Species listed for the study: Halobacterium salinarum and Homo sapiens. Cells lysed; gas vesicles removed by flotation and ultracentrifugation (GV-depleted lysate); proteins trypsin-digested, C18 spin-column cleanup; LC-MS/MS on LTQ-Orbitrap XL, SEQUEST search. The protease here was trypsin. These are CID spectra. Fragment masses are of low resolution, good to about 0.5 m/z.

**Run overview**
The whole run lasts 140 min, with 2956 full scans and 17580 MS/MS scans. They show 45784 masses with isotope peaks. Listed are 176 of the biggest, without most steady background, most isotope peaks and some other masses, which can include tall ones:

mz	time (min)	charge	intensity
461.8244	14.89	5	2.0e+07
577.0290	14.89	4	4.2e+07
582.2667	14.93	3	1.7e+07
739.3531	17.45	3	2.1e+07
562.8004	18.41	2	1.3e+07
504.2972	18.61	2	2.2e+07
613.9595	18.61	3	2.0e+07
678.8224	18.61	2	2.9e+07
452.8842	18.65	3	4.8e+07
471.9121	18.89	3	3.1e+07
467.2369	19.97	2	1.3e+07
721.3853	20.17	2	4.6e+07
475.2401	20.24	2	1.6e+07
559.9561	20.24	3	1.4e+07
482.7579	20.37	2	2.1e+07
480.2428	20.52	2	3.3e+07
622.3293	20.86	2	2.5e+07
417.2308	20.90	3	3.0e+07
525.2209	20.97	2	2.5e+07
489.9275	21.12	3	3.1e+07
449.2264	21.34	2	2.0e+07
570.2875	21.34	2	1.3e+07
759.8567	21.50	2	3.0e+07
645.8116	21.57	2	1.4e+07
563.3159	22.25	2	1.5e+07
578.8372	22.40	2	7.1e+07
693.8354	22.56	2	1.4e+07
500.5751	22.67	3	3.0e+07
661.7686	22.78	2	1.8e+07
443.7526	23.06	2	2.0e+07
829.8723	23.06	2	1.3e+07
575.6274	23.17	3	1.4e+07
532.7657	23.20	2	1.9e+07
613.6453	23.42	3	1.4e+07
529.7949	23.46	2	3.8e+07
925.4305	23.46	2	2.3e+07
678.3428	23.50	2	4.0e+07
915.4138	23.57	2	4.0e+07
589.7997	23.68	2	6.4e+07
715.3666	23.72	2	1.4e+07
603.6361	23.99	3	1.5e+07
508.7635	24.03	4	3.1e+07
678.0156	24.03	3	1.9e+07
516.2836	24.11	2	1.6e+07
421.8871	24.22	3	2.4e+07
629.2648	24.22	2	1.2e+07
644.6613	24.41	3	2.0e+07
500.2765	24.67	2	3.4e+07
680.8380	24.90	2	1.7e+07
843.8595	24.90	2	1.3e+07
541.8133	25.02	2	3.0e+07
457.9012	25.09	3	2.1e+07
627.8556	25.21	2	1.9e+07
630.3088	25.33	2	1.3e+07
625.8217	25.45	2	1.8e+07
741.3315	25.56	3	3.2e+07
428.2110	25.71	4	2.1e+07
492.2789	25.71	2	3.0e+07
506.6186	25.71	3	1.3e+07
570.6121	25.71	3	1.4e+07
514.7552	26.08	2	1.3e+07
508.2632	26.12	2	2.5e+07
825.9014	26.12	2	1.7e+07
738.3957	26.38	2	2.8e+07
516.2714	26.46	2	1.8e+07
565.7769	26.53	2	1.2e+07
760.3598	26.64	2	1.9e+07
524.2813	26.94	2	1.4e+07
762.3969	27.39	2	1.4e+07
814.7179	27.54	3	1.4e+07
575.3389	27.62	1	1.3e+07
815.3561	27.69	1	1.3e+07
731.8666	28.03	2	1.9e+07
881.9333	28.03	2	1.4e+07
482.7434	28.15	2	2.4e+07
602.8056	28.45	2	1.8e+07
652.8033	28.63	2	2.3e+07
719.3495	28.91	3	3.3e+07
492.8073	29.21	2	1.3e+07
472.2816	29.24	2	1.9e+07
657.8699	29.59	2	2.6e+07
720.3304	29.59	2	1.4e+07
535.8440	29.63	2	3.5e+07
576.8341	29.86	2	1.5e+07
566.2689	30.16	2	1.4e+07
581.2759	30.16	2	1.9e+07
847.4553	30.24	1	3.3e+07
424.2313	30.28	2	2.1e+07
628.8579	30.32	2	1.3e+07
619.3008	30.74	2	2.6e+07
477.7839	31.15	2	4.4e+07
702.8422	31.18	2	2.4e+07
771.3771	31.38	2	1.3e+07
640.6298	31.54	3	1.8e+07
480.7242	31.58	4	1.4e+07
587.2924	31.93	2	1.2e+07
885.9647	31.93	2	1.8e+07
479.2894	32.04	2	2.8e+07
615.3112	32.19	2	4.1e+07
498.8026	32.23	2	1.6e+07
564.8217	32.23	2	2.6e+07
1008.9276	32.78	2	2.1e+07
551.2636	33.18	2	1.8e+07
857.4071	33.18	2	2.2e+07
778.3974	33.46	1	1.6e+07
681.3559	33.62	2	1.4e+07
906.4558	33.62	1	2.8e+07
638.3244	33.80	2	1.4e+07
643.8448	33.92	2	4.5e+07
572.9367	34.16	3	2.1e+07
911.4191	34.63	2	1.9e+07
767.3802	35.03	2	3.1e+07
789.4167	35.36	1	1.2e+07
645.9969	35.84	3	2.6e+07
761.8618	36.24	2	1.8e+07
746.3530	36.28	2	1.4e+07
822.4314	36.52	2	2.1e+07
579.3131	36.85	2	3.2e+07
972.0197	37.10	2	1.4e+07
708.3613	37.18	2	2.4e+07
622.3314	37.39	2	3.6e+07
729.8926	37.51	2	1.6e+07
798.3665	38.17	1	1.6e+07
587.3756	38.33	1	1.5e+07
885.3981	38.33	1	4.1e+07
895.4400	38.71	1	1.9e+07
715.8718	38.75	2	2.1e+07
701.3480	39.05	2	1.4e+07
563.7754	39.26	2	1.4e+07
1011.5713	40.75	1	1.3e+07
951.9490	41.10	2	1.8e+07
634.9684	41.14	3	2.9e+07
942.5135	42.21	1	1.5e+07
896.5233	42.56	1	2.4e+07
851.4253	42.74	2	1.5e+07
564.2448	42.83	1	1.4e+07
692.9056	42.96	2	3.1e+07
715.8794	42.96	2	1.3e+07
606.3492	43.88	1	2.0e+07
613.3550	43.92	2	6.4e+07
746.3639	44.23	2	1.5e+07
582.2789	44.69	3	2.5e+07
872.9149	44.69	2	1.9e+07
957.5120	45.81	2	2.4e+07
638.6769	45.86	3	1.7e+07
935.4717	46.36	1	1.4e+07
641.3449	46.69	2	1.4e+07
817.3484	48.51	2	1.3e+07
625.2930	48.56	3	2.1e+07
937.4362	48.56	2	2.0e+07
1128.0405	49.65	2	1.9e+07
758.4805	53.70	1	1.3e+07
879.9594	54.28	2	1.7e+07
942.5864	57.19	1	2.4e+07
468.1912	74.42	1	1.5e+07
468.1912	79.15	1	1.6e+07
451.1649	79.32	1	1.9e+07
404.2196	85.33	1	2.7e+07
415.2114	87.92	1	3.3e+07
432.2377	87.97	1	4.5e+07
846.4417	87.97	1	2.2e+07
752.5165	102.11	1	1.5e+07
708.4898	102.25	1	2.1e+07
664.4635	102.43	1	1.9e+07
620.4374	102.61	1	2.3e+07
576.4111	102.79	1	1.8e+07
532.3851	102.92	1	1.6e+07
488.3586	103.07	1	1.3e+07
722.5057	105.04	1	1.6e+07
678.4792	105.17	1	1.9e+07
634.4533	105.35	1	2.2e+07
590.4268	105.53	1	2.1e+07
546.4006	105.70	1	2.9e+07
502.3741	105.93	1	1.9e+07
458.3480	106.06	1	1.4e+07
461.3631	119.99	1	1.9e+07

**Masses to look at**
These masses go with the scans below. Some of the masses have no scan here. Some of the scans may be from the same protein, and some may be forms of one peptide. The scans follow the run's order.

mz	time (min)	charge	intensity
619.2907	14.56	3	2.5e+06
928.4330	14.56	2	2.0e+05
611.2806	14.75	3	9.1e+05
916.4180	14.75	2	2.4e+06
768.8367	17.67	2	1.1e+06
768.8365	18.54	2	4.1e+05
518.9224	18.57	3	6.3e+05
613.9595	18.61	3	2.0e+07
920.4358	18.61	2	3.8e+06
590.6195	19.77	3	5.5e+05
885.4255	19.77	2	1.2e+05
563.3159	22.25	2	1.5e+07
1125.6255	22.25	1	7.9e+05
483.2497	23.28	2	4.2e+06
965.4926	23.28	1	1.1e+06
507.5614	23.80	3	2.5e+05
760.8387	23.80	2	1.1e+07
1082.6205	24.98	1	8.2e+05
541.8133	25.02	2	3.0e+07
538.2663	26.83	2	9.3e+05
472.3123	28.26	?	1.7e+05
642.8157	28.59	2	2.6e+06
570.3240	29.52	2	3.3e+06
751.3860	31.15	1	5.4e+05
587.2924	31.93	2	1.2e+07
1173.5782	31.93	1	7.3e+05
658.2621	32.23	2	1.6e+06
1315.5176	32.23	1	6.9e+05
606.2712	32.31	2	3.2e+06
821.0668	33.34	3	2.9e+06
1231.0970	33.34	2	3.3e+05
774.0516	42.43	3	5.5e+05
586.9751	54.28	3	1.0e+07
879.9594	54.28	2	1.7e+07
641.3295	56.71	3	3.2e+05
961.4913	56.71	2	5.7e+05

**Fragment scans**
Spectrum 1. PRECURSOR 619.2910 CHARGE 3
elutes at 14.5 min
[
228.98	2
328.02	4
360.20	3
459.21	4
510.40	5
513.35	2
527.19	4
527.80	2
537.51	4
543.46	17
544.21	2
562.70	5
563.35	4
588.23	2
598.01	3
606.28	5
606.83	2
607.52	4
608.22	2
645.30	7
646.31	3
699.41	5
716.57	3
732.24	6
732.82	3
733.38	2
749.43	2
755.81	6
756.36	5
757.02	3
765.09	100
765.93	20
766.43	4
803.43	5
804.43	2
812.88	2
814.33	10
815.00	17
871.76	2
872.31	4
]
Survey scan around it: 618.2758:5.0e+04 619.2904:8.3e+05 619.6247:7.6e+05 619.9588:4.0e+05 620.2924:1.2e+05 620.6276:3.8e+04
Assignments: b2+ (228.98), b3+ (328.02), y3+ (360.20), y4+ (459.21), b10++ (527.19), y16+++ (543.46), b11++ (562.70), y5+ (588.23), b12++ (606.28), y6+ (645.30), y6+ M+1 (646.31), b14++ (699.41), y7+ (732.24), y15++ (765.09), y8+ (803.43), y8+ M+1 (804.43), b16++ (812.88), y16++ (814.33)
Ranked matches:
1. IDVPSEHM(+15.99)GAASGEVQGR: 95%
Protein: Elongation factor 2 (fusA, Q9HM85)

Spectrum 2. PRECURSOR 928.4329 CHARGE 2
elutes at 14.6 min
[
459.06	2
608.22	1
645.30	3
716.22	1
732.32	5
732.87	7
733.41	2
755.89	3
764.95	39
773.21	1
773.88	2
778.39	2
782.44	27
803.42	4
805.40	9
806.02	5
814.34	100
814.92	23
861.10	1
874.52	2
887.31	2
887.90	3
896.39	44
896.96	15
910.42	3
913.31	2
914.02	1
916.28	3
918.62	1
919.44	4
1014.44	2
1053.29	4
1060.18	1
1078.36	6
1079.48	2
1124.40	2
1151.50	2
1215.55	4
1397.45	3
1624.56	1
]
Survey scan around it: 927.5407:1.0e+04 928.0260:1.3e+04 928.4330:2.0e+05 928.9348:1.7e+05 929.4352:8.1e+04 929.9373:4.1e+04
The same neutral mass as scan 1, at another charge and at about the same time. Shared peaks include scan 1's y6+, y7+, y8+, y15++ and y16++.
Assignments: y6+ (645.30), y7+ (732.32), y15-H2O++ (755.89), y15++ (764.95), y8+ (803.42), y16-H2O++ (805.40), y16++ (814.34), precursor-H2O++ (919.44), b10+ (1053.29), y11+ (1078.36), y11+ M+1 (1079.48), b11+ (1124.40), y12+ (1215.55), b14+ (1397.45)
Ranked matches:
1. IDVPSEHM(+15.99)GAASGEVQGR: 99%
Protein: Elongation factor 2 (fusA, Q9HM85)

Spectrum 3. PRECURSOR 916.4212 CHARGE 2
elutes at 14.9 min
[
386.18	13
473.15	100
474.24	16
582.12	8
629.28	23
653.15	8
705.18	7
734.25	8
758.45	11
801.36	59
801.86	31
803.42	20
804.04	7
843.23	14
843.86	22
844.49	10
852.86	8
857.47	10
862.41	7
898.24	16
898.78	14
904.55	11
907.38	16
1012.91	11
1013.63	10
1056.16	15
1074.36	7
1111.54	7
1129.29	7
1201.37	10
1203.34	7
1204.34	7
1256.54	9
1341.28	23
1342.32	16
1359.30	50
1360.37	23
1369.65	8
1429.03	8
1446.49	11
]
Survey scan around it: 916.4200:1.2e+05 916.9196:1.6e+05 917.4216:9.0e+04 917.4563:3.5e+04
Assignments: y3+ (386.18), y4+ (473.15), y4+ M+1 (474.24), y6+ (629.28), y7+ (758.45), y15++ (801.36), y8+ (857.47), precursor-H2O++ (907.38), b10+ (1074.36), y11+ (1201.37), b11+ (1203.34), b11+ M+1 (1204.34), b13+ (1359.30), b13+ M+1 (1360.37), b14+ (1446.49)
Ranked matches:
1. ETPTSDSQEVEGVSPNR: 90%
Protein: Elongation factor 2 (fusA, Q9HM85)

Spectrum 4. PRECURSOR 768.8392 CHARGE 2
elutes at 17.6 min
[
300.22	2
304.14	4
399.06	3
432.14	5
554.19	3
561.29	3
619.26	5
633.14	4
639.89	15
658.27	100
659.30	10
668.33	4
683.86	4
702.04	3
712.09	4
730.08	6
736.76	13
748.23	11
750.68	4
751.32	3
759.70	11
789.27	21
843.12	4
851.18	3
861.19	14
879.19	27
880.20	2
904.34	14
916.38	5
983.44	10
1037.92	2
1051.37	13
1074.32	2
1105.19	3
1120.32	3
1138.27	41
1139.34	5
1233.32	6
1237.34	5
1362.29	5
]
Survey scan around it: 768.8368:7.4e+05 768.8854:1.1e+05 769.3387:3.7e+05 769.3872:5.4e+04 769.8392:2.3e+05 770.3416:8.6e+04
Assignments: b3+ (300.22), y2+ (304.14), b4+ (399.06), y3+ (432.14), y4+ (561.29), y10++ (619.26), b6+ (633.14), y5+ (658.27), y5+ M+1 (659.30), y11++ (683.86), b7-H2O+ (730.08), b7+ (748.23), precursor-H2O++ (759.70), y6+ (789.27), a8+ (851.18), b8-H2O+ (861.19), b8+ (879.19), b8+ M+1 (880.20), y7+ (904.34), y8+ (1051.37), b10+ (1105.19), y9-H2O+ (1120.32), y9+ (1138.27), y9+ M+1 (1139.34), b11+ (1233.32), y10+ (1237.34), b12+ (1362.29)
Ranked matches:
1. LGEVSM(+15.99)DMPEQER: 99%
Protein: Elongation factor 2 (fusA, Q9HM85)

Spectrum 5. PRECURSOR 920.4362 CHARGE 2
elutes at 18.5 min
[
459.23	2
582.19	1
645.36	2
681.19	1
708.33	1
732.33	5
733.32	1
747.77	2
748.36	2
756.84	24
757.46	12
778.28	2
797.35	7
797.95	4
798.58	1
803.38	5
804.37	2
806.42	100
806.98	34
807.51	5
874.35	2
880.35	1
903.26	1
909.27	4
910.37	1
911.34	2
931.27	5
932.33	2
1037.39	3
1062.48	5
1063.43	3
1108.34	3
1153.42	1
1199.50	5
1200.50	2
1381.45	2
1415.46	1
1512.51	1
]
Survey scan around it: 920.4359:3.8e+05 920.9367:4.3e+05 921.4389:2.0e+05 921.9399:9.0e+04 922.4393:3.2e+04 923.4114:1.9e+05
Compared with scan 1, this peptide measures about 15.99 Da lighter. The peaks in common include scan 1's y4+, y6+, y7+ and y8+. Moved by the same mass, divided by the ion's charge: scan 1's y15++ to 756.84, y16++ to 806.42.
Assignments: y4+ (459.23), y6+ (645.36), y7+ (732.33), y7+ M+1 (733.32), y15++ (756.84), b7+ (778.28), y16-H2O++ (797.35), y8+ (803.38), y8+ M+1 (804.37), y16++ (806.42), y9+ (874.35), b8+ (909.27), b8+ M+1 (910.37), y10+ (931.27), y10+ M+1 (932.33), b10+ (1037.39), y11+ (1062.48), y11+ M+1 (1063.43), b11+ (1108.34), y12+ (1199.50), y12+ M+1 (1200.50), b14+ (1381.45)
Ranked matches:
1. IDVPSEHMGAASGEVQGR: 99%
Protein: Elongation factor 2 (fusA, Q9HM85)

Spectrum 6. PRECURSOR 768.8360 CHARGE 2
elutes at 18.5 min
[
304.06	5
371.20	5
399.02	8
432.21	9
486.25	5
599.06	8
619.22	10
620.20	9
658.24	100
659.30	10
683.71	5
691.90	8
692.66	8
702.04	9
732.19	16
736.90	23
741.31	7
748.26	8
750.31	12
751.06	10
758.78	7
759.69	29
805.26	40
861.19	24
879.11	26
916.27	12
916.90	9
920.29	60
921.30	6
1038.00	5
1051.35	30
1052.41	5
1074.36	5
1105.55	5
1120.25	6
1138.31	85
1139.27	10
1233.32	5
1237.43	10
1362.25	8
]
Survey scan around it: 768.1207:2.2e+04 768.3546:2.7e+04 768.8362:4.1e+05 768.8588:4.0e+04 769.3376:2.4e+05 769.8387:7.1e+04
Same precursor as scan 4. A modification may sit on another residue here, which would move the fragments between the two sites. Shared peaks include that scan's y2+, y3+, y5+, y8+, y9+, y10+, y10++ and y11++.
Assignments: y2+ (304.06), a4+ (371.20), b4+ (399.02), y3+ (432.21), b5+ (486.25), b6-H2O+ (599.06), y10++ (619.22), y5+ (658.24), y5+ M+1 (659.30), y11++ (683.71), b7+ (732.19), precursor-H2O++ (759.69), y6+ (805.26), b8-H2O+ (861.19), y7+ (920.29), y7+ M+1 (921.30), y8+ (1051.35), y8+ M+1 (1052.41), b10+ (1105.55), y9-H2O+ (1120.25), y9+ (1138.31), y9+ M+1 (1139.27), b11+ (1233.32), y10+ (1237.43)
Ranked matches:
1. LGEVSMDM(+15.99)PEQER: 99%
Protein: Elongation factor 2 (fusA, Q9HM85)

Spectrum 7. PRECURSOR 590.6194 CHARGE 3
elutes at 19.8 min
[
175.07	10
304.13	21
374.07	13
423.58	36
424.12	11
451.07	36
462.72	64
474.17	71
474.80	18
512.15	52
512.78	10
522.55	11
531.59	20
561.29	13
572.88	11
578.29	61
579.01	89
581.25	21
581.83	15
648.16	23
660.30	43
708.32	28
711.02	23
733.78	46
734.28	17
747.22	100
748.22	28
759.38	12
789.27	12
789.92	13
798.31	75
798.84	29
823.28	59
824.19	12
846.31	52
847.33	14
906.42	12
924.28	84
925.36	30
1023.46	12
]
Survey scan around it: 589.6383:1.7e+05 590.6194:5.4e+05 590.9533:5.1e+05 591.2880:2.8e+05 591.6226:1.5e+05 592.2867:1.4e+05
Assignments: y1+ (175.07), y2+ (304.13), b8++ (374.07), b9++ (423.58), y3+ (451.07), y7++ (462.72), b10++ (474.17), y8++ (512.15), b11-H2O++ (522.55), b11++ (531.59), y4+ (579.01), y10-H2O++ (581.25), b7+ (648.16), b13++ (660.30), y5+ (708.32), b14++ (733.78), b8+ (747.22), b8+ M+1 (748.22), y14-H2O++ (759.38), b15-H2O++ (789.27), b15++ (798.31), y6+ (823.28), y6+ M+1 (824.19), b9+ (846.31), b9+ M+1 (847.33), y7+ (924.28), y7+ M+1 (925.36), y8+ (1023.46)
Ranked matches:
1. HPAVEGGVVTDEQFER: 99%
Protein: Taxis protein CheF1 (cheF1, B0R4J3)

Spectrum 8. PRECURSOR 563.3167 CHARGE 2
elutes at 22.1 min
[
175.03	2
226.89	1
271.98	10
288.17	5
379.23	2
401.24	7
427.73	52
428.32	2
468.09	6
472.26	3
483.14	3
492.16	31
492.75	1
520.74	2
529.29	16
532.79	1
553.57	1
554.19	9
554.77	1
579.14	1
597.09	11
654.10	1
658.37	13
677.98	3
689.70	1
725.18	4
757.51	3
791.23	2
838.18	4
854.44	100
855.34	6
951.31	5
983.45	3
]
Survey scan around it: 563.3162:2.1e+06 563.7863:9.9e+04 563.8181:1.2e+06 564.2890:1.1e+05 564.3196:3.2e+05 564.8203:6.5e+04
Assignments: y1+ (175.03), b3+ (271.98), y2+ (288.17), y3+ (401.24), y8++ (427.73), b5+ (468.09), y4+ (472.26), y9-H2O++ (483.14), y9++ (492.16), y5+ (529.29), precursor-H2O++ (554.19), b6+ (597.09), y6+ (658.37), b8+ (725.18), y7+ (757.51), b9+ (838.18), y8+ (854.44), y8+ M+1 (855.34), b10+ (951.31), y9+ (983.45)
Ranked matches:
1. AAEPVEGALIR: 99%
Protein: Elongation factor 2 (fusA, Q9HM85)

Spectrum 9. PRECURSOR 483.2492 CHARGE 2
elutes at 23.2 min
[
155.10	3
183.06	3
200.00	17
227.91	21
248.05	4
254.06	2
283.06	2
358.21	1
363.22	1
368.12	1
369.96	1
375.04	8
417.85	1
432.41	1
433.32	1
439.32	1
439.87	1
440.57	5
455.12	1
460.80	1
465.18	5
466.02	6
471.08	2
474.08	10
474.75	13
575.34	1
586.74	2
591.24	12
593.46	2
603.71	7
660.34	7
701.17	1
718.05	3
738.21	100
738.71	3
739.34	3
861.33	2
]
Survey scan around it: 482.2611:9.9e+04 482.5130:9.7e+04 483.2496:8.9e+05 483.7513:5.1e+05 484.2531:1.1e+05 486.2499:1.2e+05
Assignments: a2+ (200.00), b2+ (227.91), y2+ (248.05), b3+ (375.04), precursor-H2O++ (474.08), y5+ (591.24), b6+ (718.05), y6+ (738.21)
Ranked matches:
1. NIFIDDTK: 95%
Protein: Elongation factor 2 (fusA, Q9HM85)

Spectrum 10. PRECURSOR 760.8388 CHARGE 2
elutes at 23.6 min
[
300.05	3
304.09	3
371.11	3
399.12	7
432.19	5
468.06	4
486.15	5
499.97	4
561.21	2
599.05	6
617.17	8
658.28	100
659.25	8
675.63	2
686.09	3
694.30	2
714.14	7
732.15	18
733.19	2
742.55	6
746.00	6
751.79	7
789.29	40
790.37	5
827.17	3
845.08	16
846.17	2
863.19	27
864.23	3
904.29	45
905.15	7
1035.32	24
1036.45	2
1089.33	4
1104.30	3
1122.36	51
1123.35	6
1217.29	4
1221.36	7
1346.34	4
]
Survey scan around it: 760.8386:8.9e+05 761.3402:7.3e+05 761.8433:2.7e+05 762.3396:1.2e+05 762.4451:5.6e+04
Against scan 6, this peptide measures about 15.99 Da lighter. The peaks in common include scan 6's b4+, b5+, b7+, y2+, y3+ and y5+. Moved by the same mass: scan 6's b10+ to 1089.33, b11+ to 1217.29, y6+ to 789.29, y7+ to 904.29, y8+ to 1035.32.
Assignments: b3+ (300.05), y2+ (304.09), a4+ (371.11), b4+ (399.12), y3+ (432.19), b5-H2O+ (468.06), b5+ (486.15), y4+ (561.21), b6+ (617.17), y5+ (658.28), y5+ M+1 (659.25), y11++ (675.63), b7-H2O+ (714.14), b7+ (732.15), b7+ M+1 (733.19), precursor-H2O++ (751.79), y6+ (789.29), y6+ M+1 (790.37), b8+ (863.19), b8+ M+1 (864.23), y7+ (904.29), y7+ M+1 (905.15), y8+ (1035.32), y8+ M+1 (1036.45), b10+ (1089.33), y9-H2O+ (1104.30), y9+ (1122.36), y9+ M+1 (1123.35), b11+ (1217.29), y10+ (1221.36), b12+ (1346.34)
Ranked matches:
1. LGEVSMDMPEQER: 99%
Protein: Elongation factor 2 (fusA, Q9HM85)

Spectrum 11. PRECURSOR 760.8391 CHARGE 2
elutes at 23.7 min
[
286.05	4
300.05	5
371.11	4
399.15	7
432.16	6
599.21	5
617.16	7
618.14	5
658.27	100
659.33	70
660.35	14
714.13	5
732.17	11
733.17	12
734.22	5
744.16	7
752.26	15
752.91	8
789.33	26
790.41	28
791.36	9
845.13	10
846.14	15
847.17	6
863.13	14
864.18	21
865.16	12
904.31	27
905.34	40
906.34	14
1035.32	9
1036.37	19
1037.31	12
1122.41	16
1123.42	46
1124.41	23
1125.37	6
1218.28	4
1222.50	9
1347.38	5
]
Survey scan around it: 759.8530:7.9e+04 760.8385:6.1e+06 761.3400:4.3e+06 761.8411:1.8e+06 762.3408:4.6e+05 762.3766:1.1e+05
The same precursor as scan 10 and at about the same time. The peaks in common include scan 10's b6+, b7+, y3+, y5+, y6+, y7+, y8+ and y9+.
Assignments: y2-H2O+ (286.05), b3+ (300.05), a4+ (371.11), b4+ (399.15), y3+ (432.16), b6-H2O+ (599.21), b6+ (617.16), y5+ (658.27), b7-H2O+ (714.13), b7+ (732.17), y6+ (789.33), y7+ (904.31), y8+ (1035.32), y9+ (1122.41)
Ranked matches:
1. LGEVSMDMPEQER: 99%
Protein: Elongation factor 2 (fusA, Q9HM85)

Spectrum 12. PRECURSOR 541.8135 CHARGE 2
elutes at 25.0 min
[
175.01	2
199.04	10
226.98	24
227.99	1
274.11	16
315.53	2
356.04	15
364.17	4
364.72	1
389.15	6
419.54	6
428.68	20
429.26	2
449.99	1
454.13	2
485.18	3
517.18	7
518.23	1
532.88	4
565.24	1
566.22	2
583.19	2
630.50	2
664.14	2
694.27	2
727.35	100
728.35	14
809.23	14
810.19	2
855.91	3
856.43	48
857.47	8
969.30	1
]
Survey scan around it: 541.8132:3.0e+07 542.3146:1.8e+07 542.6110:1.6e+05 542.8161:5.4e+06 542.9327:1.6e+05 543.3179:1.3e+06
Assignments: y1+ (175.01), a2+ (199.04), b2+ (226.98), y2+ (274.11), y5++ (315.53), b3+ (356.04), y6++ (364.17), y3+ (389.15), y7-H2O++ (419.54), y7++ (428.68), y8++ (485.18), y4+ (517.18), y4+ M+1 (518.23), precursor-H2O++ (532.88), b5+ (566.22), b6+ (694.27), y6+ (727.35), y6+ M+1 (728.35), b7+ (809.23), b7+ M+1 (810.19), y7+ (856.43), y7+ M+1 (857.47)
Ranked matches:
1. LLEPIQDVR: 99%
Protein: Elongation factor 2 (fusA, Q9HM85)

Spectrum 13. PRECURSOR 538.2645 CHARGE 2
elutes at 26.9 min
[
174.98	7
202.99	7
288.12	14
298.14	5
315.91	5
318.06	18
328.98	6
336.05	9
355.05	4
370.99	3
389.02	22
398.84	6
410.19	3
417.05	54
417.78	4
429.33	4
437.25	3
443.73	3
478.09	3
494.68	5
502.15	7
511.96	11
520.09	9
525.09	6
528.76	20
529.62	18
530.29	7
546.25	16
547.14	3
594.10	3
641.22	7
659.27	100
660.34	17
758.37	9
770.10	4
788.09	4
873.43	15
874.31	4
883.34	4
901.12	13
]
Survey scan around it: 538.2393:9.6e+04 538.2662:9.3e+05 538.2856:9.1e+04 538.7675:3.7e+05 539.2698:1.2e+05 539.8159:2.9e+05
Assignments: b2+ (202.99), y2+ (288.12), b3+ (318.06), b4+ (417.05), y7++ (437.25), y8++ (494.68), a5+ (502.15), b5+ (530.29), y4+ (546.25), y4+ M+1 (547.14), y5+ (659.27), y5+ M+1 (660.34), y6+ (758.37), y7+ (873.43), y7+ M+1 (874.31), b8-H2O+ (883.34)
Ranked matches:
1. SDDVLEEIR: 99%
Protein: Elongation factor 2 (fusA, Q9HM85)

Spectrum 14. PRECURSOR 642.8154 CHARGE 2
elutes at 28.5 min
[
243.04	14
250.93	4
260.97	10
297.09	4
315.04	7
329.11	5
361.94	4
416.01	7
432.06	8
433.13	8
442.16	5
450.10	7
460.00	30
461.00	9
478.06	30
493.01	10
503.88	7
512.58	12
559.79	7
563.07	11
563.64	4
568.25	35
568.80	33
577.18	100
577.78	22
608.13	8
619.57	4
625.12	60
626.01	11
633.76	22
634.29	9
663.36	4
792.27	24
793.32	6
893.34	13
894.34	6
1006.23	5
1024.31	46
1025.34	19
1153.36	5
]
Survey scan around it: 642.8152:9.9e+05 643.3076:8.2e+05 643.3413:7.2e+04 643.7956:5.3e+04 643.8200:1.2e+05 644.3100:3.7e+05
Assignments: y2-H2O+ (243.04), y2+ (260.97), y4+ (493.01), b9++ (512.58), b10-H2O++ (568.25), b10++ (577.18), precursor-H2O++ (633.76), b6+ (663.36), b7+ (792.27), b7+ M+1 (793.32), b8+ (893.34), b8+ M+1 (894.34), b9-H2O+ (1006.23), b9+ (1024.31), b9+ M+1 (1025.34), b10+ (1153.36)
Ranked matches:
1. GIQHLNETMEL: 98%
Protein: Elongation factor 2 (fusA, Q9HM85)

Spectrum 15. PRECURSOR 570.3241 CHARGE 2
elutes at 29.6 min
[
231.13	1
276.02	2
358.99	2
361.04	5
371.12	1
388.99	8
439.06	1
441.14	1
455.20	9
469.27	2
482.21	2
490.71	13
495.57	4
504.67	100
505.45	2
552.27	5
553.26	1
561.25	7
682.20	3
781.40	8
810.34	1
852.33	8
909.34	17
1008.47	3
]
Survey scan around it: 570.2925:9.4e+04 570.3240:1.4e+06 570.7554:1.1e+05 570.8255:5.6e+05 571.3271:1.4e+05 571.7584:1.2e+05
Assignments: y2+ (231.13), y4+ (358.99), b3+ (371.12), b9++ (455.20), b10++ (504.67), precursor-H2O++ (561.25), b6+ (682.20), b7+ (781.40), b8+ (852.33), b9+ (909.34), b10+ (1008.47)
Ranked matches:
1. VDRPDVVAGVL: 99%
Protein: Aspartate carbamoyltransferase regulatory chain (pyrI, Q9HHN3)

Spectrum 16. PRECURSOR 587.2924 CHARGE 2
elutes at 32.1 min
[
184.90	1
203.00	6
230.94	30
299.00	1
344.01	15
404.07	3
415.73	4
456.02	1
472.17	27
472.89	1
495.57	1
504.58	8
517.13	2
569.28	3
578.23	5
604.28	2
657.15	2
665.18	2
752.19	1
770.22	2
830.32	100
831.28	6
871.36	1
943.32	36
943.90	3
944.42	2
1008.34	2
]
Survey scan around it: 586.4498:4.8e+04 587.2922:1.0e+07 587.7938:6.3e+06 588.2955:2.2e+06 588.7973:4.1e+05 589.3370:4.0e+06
Assignments: a2+ (203.00), b2+ (230.94), b3+ (344.01), y3+ (404.07), y7++ (415.73), y8++ (472.17), b9++ (504.58), y4+ (517.13), precursor-H2O++ (578.23), y5+ (604.28), b6+ (657.15), b7+ (770.22), y7+ (830.32), y7+ M+1 (831.28), b8+ (871.36), y8+ (943.32), b9+ (1008.34)
Ranked matches:
1. TELPESITHF: 99%
Protein: Elongation factor 2 (fusA, Q9HM85)

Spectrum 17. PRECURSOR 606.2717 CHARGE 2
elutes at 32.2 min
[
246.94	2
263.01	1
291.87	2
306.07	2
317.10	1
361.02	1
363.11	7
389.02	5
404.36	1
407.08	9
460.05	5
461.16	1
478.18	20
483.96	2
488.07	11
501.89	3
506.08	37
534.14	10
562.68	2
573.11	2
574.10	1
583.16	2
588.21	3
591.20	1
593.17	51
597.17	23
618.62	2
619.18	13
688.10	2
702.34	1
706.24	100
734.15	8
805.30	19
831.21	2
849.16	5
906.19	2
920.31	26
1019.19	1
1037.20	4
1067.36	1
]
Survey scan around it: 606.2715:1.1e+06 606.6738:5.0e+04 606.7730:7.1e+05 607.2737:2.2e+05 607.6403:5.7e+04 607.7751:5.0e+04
Assignments: b3+ (291.87), y2+ (306.07), y3+ (363.11), b4-H2O+ (389.02), b4+ (407.08), y4-H2O+ (460.05), y4+ (478.18), b5-H2O+ (488.07), b5+ (506.08), y9++ (534.14), y5+ (593.17), precursor-H2O++ (597.17), b6+ (619.18), y6+ (706.24), b7+ (734.15), y7+ (805.30), b8+ (849.16), y8+ (920.31), b10+ (1037.20)
Ranked matches:
1. SGFDVLDDGMR: 99%
Protein: Aspartate carbamoyltransferase regulatory chain (pyrI, Q9HHN3)

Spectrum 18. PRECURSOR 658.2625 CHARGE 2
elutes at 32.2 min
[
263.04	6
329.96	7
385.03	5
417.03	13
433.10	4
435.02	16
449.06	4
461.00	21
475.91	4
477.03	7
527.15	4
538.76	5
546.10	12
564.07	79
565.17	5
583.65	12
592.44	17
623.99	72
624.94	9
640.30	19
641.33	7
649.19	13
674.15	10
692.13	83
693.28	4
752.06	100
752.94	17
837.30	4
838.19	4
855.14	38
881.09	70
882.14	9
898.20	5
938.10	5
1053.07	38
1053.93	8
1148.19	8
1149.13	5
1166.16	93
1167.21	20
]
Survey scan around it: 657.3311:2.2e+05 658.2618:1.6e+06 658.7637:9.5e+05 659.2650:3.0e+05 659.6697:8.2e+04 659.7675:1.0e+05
Assignments: y2+ (263.04), b3+ (329.96), y4-H2O+ (417.03), a4+ (433.10), y4+ (435.02), b4+ (461.00), y5-H2O+ (546.10), y5+ (564.07), y5+ M+1 (565.17), b5+ (623.99), b5+ M+1 (624.94), precursor-H2O++ (649.19), y6-H2O+ (674.15), y6+ (692.13), y6+ M+1 (693.28), b6+ (752.06), b6+ M+1 (752.94), y7-NH3+ (838.19), y7+ (855.14), b7+ (881.09), b7+ M+1 (882.14), b8+ (938.10), b9+ (1053.07), b9+ M+1 (1053.93), b10-H2O+ (1148.19), b10-H2O+ M+1 (1149.13), b10+ (1166.16), b10+ M+1 (1167.21)
Ranked matches:
1. VDDMYQEGDLM: 99%
Protein: Elongation factor 2 (fusA, Q9HM85)

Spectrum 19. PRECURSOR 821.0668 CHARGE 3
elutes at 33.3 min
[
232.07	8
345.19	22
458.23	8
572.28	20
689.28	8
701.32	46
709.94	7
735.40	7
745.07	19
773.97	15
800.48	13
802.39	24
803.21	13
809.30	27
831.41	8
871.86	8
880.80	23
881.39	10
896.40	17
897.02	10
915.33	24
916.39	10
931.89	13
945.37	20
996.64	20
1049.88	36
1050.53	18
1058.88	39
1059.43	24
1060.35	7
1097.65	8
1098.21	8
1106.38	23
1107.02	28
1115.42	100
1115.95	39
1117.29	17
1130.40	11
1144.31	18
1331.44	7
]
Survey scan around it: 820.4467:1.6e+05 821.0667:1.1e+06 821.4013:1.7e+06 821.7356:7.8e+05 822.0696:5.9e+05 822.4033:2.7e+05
Assignments: y2+ (232.07), y3+ (345.19), y4+ (458.23), y5+ (572.28), y6+ (701.32), b13++ (709.94), y13++ or y20+++ (745.07), b14++ (773.97), y7+ (800.48), y14++ (802.39), b15++ (831.41), b16-H2O++ (871.86), b16++ (880.80), y16++ (896.40), y8+ (915.33), y8+ M+1 (916.39), y17++ (931.89), b17++ or a9+ (945.37), y18++ (996.64), b19-H2O++ (1049.88), b19++ (1058.88), b20-H2O++ (1106.38), b20++ (1115.42), y20++ (1117.29), y10+ (1130.40), b21++ (1144.31), b12+ (1331.44)
Ranked matches:
1. EVLQEAGMDKETSQDVENIIGR: 99%
Protein: Elongation factor 2 (fusA, Q9HM85)

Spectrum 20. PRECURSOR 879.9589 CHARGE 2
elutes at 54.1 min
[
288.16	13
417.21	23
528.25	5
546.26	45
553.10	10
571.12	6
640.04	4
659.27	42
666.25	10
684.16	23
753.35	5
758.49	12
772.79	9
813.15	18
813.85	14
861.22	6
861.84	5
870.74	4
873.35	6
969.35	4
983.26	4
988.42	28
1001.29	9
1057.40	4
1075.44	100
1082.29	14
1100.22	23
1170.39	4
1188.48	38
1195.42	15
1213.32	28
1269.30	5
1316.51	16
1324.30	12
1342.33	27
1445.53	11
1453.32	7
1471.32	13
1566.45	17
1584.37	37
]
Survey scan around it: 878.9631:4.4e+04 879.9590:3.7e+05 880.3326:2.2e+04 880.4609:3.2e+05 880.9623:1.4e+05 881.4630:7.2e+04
Against scan 13, the neutral mass is about 683.39 Da heavier. Recurring here: scan 13's y2+, y4+, y5+, y6+ and y7+. Moved by the same mass: scan 13's b3+ to 1001.29 (b9+ here), b4+ to 1100.22 (b10+ here), b5+ to 1213.32 (b11+ here).
Assignments: y2+ (288.16), y3+ (417.21), y4-H2O+ (528.25), y4+ (546.26), b5-H2O+ (553.10), b5+ (571.12), y5+ (659.27), b6-H2O+ (666.25), b6+ (684.16), b7-H2O+ (753.35), y6+ (758.49), y13++ (772.79), precursor-H2O++ (870.74), y7+ (873.35), b9-H2O+ (983.26), y8+ (988.42), b9+ (1001.29), y9-H2O+ (1057.40), y9+ (1075.44), b10-H2O+ (1082.29), b10+ (1100.22), y10-H2O+ (1170.39), y10+ (1188.48), b11-H2O+ (1195.42), b11+ (1213.32), y11+ (1316.51), b12+ (1342.33), y12+ (1445.53), b13-H2O+ (1453.32), b13+ (1471.32), b14-H2O+ (1566.45), b14+ (1584.37)
Ranked matches:
1. ITVEQLSDDVLEEIR: 99%
Protein: Elongation factor 2 (fusA, Q9HM85)

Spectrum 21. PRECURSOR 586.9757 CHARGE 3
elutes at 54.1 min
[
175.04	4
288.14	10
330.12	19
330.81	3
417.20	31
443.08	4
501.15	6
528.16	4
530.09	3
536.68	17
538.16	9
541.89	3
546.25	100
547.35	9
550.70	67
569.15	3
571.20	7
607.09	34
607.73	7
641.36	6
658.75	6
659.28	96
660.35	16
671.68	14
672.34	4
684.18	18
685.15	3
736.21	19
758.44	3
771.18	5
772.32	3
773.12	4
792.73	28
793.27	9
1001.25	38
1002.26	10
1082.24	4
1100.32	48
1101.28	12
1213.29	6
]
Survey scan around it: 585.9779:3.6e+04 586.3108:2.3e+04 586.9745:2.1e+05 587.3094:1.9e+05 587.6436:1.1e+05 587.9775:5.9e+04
Same neutral mass as scan 20, at another charge and at about the same time. The peaks in common include scan 20's b9+, b10+, y2+, y3+, y4+, y5+, y6+ and y13++.
Assignments: y1+ (175.04), y2+ (288.14), y5++ (330.12), y3+ (417.20), b4+ (443.08), b9++ (501.15), y4-H2O+ (528.16), y9++ (538.16), b10-H2O++ (541.89), y4+ (546.25), y4+ M+1 (547.35), b10++ (550.70), b5+ (571.20), b11++ (607.09), y5-H2O+ (641.36), y11++ (658.75), y5+ (659.28), y5+ M+1 (660.35), b12++ (671.68), b6+ (684.18), b6+ M+1 (685.15), b13++ (736.21), y6+ (758.44), y13++ (773.12), b14++ (792.73), b9+ (1001.25), b9+ M+1 (1002.26), b10+ (1100.32), b10+ M+1 (1101.28)
Ranked matches:
1. ITVEQLSDDVLEEIR: 99%
Protein: Elongation factor 2 (fusA, Q9HM85)

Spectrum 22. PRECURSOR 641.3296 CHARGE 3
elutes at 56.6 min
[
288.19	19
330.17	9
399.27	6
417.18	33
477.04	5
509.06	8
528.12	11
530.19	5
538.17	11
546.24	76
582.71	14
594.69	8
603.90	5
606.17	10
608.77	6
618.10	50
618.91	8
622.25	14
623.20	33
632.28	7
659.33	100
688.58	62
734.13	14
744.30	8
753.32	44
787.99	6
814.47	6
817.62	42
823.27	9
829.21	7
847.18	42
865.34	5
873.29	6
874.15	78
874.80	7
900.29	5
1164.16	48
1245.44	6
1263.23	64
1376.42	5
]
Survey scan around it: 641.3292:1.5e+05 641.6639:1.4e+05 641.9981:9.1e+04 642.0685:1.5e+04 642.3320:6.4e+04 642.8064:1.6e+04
Relative to scan 21, this peptide measures about 163.06 Da heavier. Recurring here: scan 21's y2+, y3+, y4+, y5+, y5++ and y9++. Shifted by that mass, divided by the ion's charge: that scan's b4+ to 606.17 (b5+ here), b5+ to 734.13 (b6+ here), b6+ to 847.18 (b7+ here), b9++ to 582.71 (b10++ here), b10+ to 1263.23 (b11+ here).
Assignments: y2+ (288.19), y5++ (330.17), y3-H2O+ (399.27), y3+ (417.18), b4+ (477.04), y4-H2O+ (528.12), y9++ (538.17), y4+ (546.24), b10++ (582.71), y10++ (594.69), b5+ (606.17), b11-H2O++ (623.20), b11++ (632.28), y5+ (659.33), b12++ (688.58), b6+ (734.13), b13-H2O++ (744.30), b13++ (753.32), y14-H2O++ (814.47), b14++ (817.62), y14++ (823.27), b7-H2O+ (829.21), b7+ (847.18), b15-H2O++ (865.34), y7+ (873.29), b15++ (874.15), b11-H2O+ (1245.44), b11+ (1263.23), b12+ (1376.42)
Ranked matches:
1. YITVEQLSDDVLEEIR: 99%
Protein: Elongation factor 2 (fusA, Q9HM85)

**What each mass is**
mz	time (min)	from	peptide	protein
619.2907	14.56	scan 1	IDVPSEHM(+15.99)GAASGEVQGR	fusA
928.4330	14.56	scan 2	IDVPSEHM(+15.99)GAASGEVQGR	fusA
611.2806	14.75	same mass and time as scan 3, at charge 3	ETPTSDSQEVEGVSPNR	fusA
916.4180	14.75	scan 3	ETPTSDSQEVEGVSPNR	fusA
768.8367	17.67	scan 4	LGEVSM(+15.99)DMPEQER	fusA
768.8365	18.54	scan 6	LGEVSMDM(+15.99)PEQER	fusA
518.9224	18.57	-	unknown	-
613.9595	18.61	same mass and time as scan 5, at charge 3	IDVPSEHMGAASGEVQGR	fusA
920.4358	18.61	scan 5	IDVPSEHMGAASGEVQGR	fusA
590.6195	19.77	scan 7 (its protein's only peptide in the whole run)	HPAVEGGVVTDEQFER	cheF1 (rests on one peptide)
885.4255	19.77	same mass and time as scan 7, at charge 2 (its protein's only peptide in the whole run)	HPAVEGGVVTDEQFER	cheF1 (rests on one peptide)
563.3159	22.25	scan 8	AAEPVEGALIR	fusA
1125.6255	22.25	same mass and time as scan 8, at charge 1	AAEPVEGALIR	fusA
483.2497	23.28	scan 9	NIFIDDTK	fusA
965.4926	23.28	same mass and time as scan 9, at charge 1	NIFIDDTK	fusA
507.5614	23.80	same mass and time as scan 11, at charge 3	LGEVSMDMPEQER	fusA
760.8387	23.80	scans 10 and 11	LGEVSMDMPEQER	fusA
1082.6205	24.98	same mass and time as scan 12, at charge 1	LLEPIQDVR	fusA
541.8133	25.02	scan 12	LLEPIQDVR	fusA
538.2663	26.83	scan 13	SDDVLEEIR	fusA
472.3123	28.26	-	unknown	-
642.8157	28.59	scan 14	GIQHLNETMEL	fusA
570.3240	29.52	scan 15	VDRPDVVAGVL	pyrI
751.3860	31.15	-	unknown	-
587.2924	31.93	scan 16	TELPESITHF	fusA
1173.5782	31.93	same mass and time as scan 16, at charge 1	TELPESITHF	fusA
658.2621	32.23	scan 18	VDDMYQEGDLM	fusA
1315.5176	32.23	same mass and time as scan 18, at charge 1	VDDMYQEGDLM	fusA
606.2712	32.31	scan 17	SGFDVLDDGMR	pyrI
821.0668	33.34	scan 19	EVLQEAGMDKETSQDVENIIGR	fusA
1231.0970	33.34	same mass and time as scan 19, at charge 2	EVLQEAGMDKETSQDVENIIGR	fusA
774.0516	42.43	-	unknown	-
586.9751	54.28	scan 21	ITVEQLSDDVLEEIR	fusA
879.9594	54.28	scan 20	ITVEQLSDDVLEEIR	fusA
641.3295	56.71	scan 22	YITVEQLSDDVLEEIR	fusA
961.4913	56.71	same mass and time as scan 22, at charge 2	YITVEQLSDDVLEEIR	fusA

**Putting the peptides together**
- Scans 1, 2, 3, 4, 5, 6, 8, 9, 10, 11, 12, 13, 14, 16, 18, 19, 20, 21 and 22: 13 peptides of Elongation factor 2 (fusA, Q9HM85). These scans cover residues 468-484, 489-517, 519-559, 574-584, 621-647, 651-661 and 719-728 of its 728 residues.
- Scans 15 and 17: 2 peptides of Aspartate carbamoyltransferase regulatory chain (pyrI, Q9HHN3). These scans cover residues 98-108 and 125-135 of its 154 residues.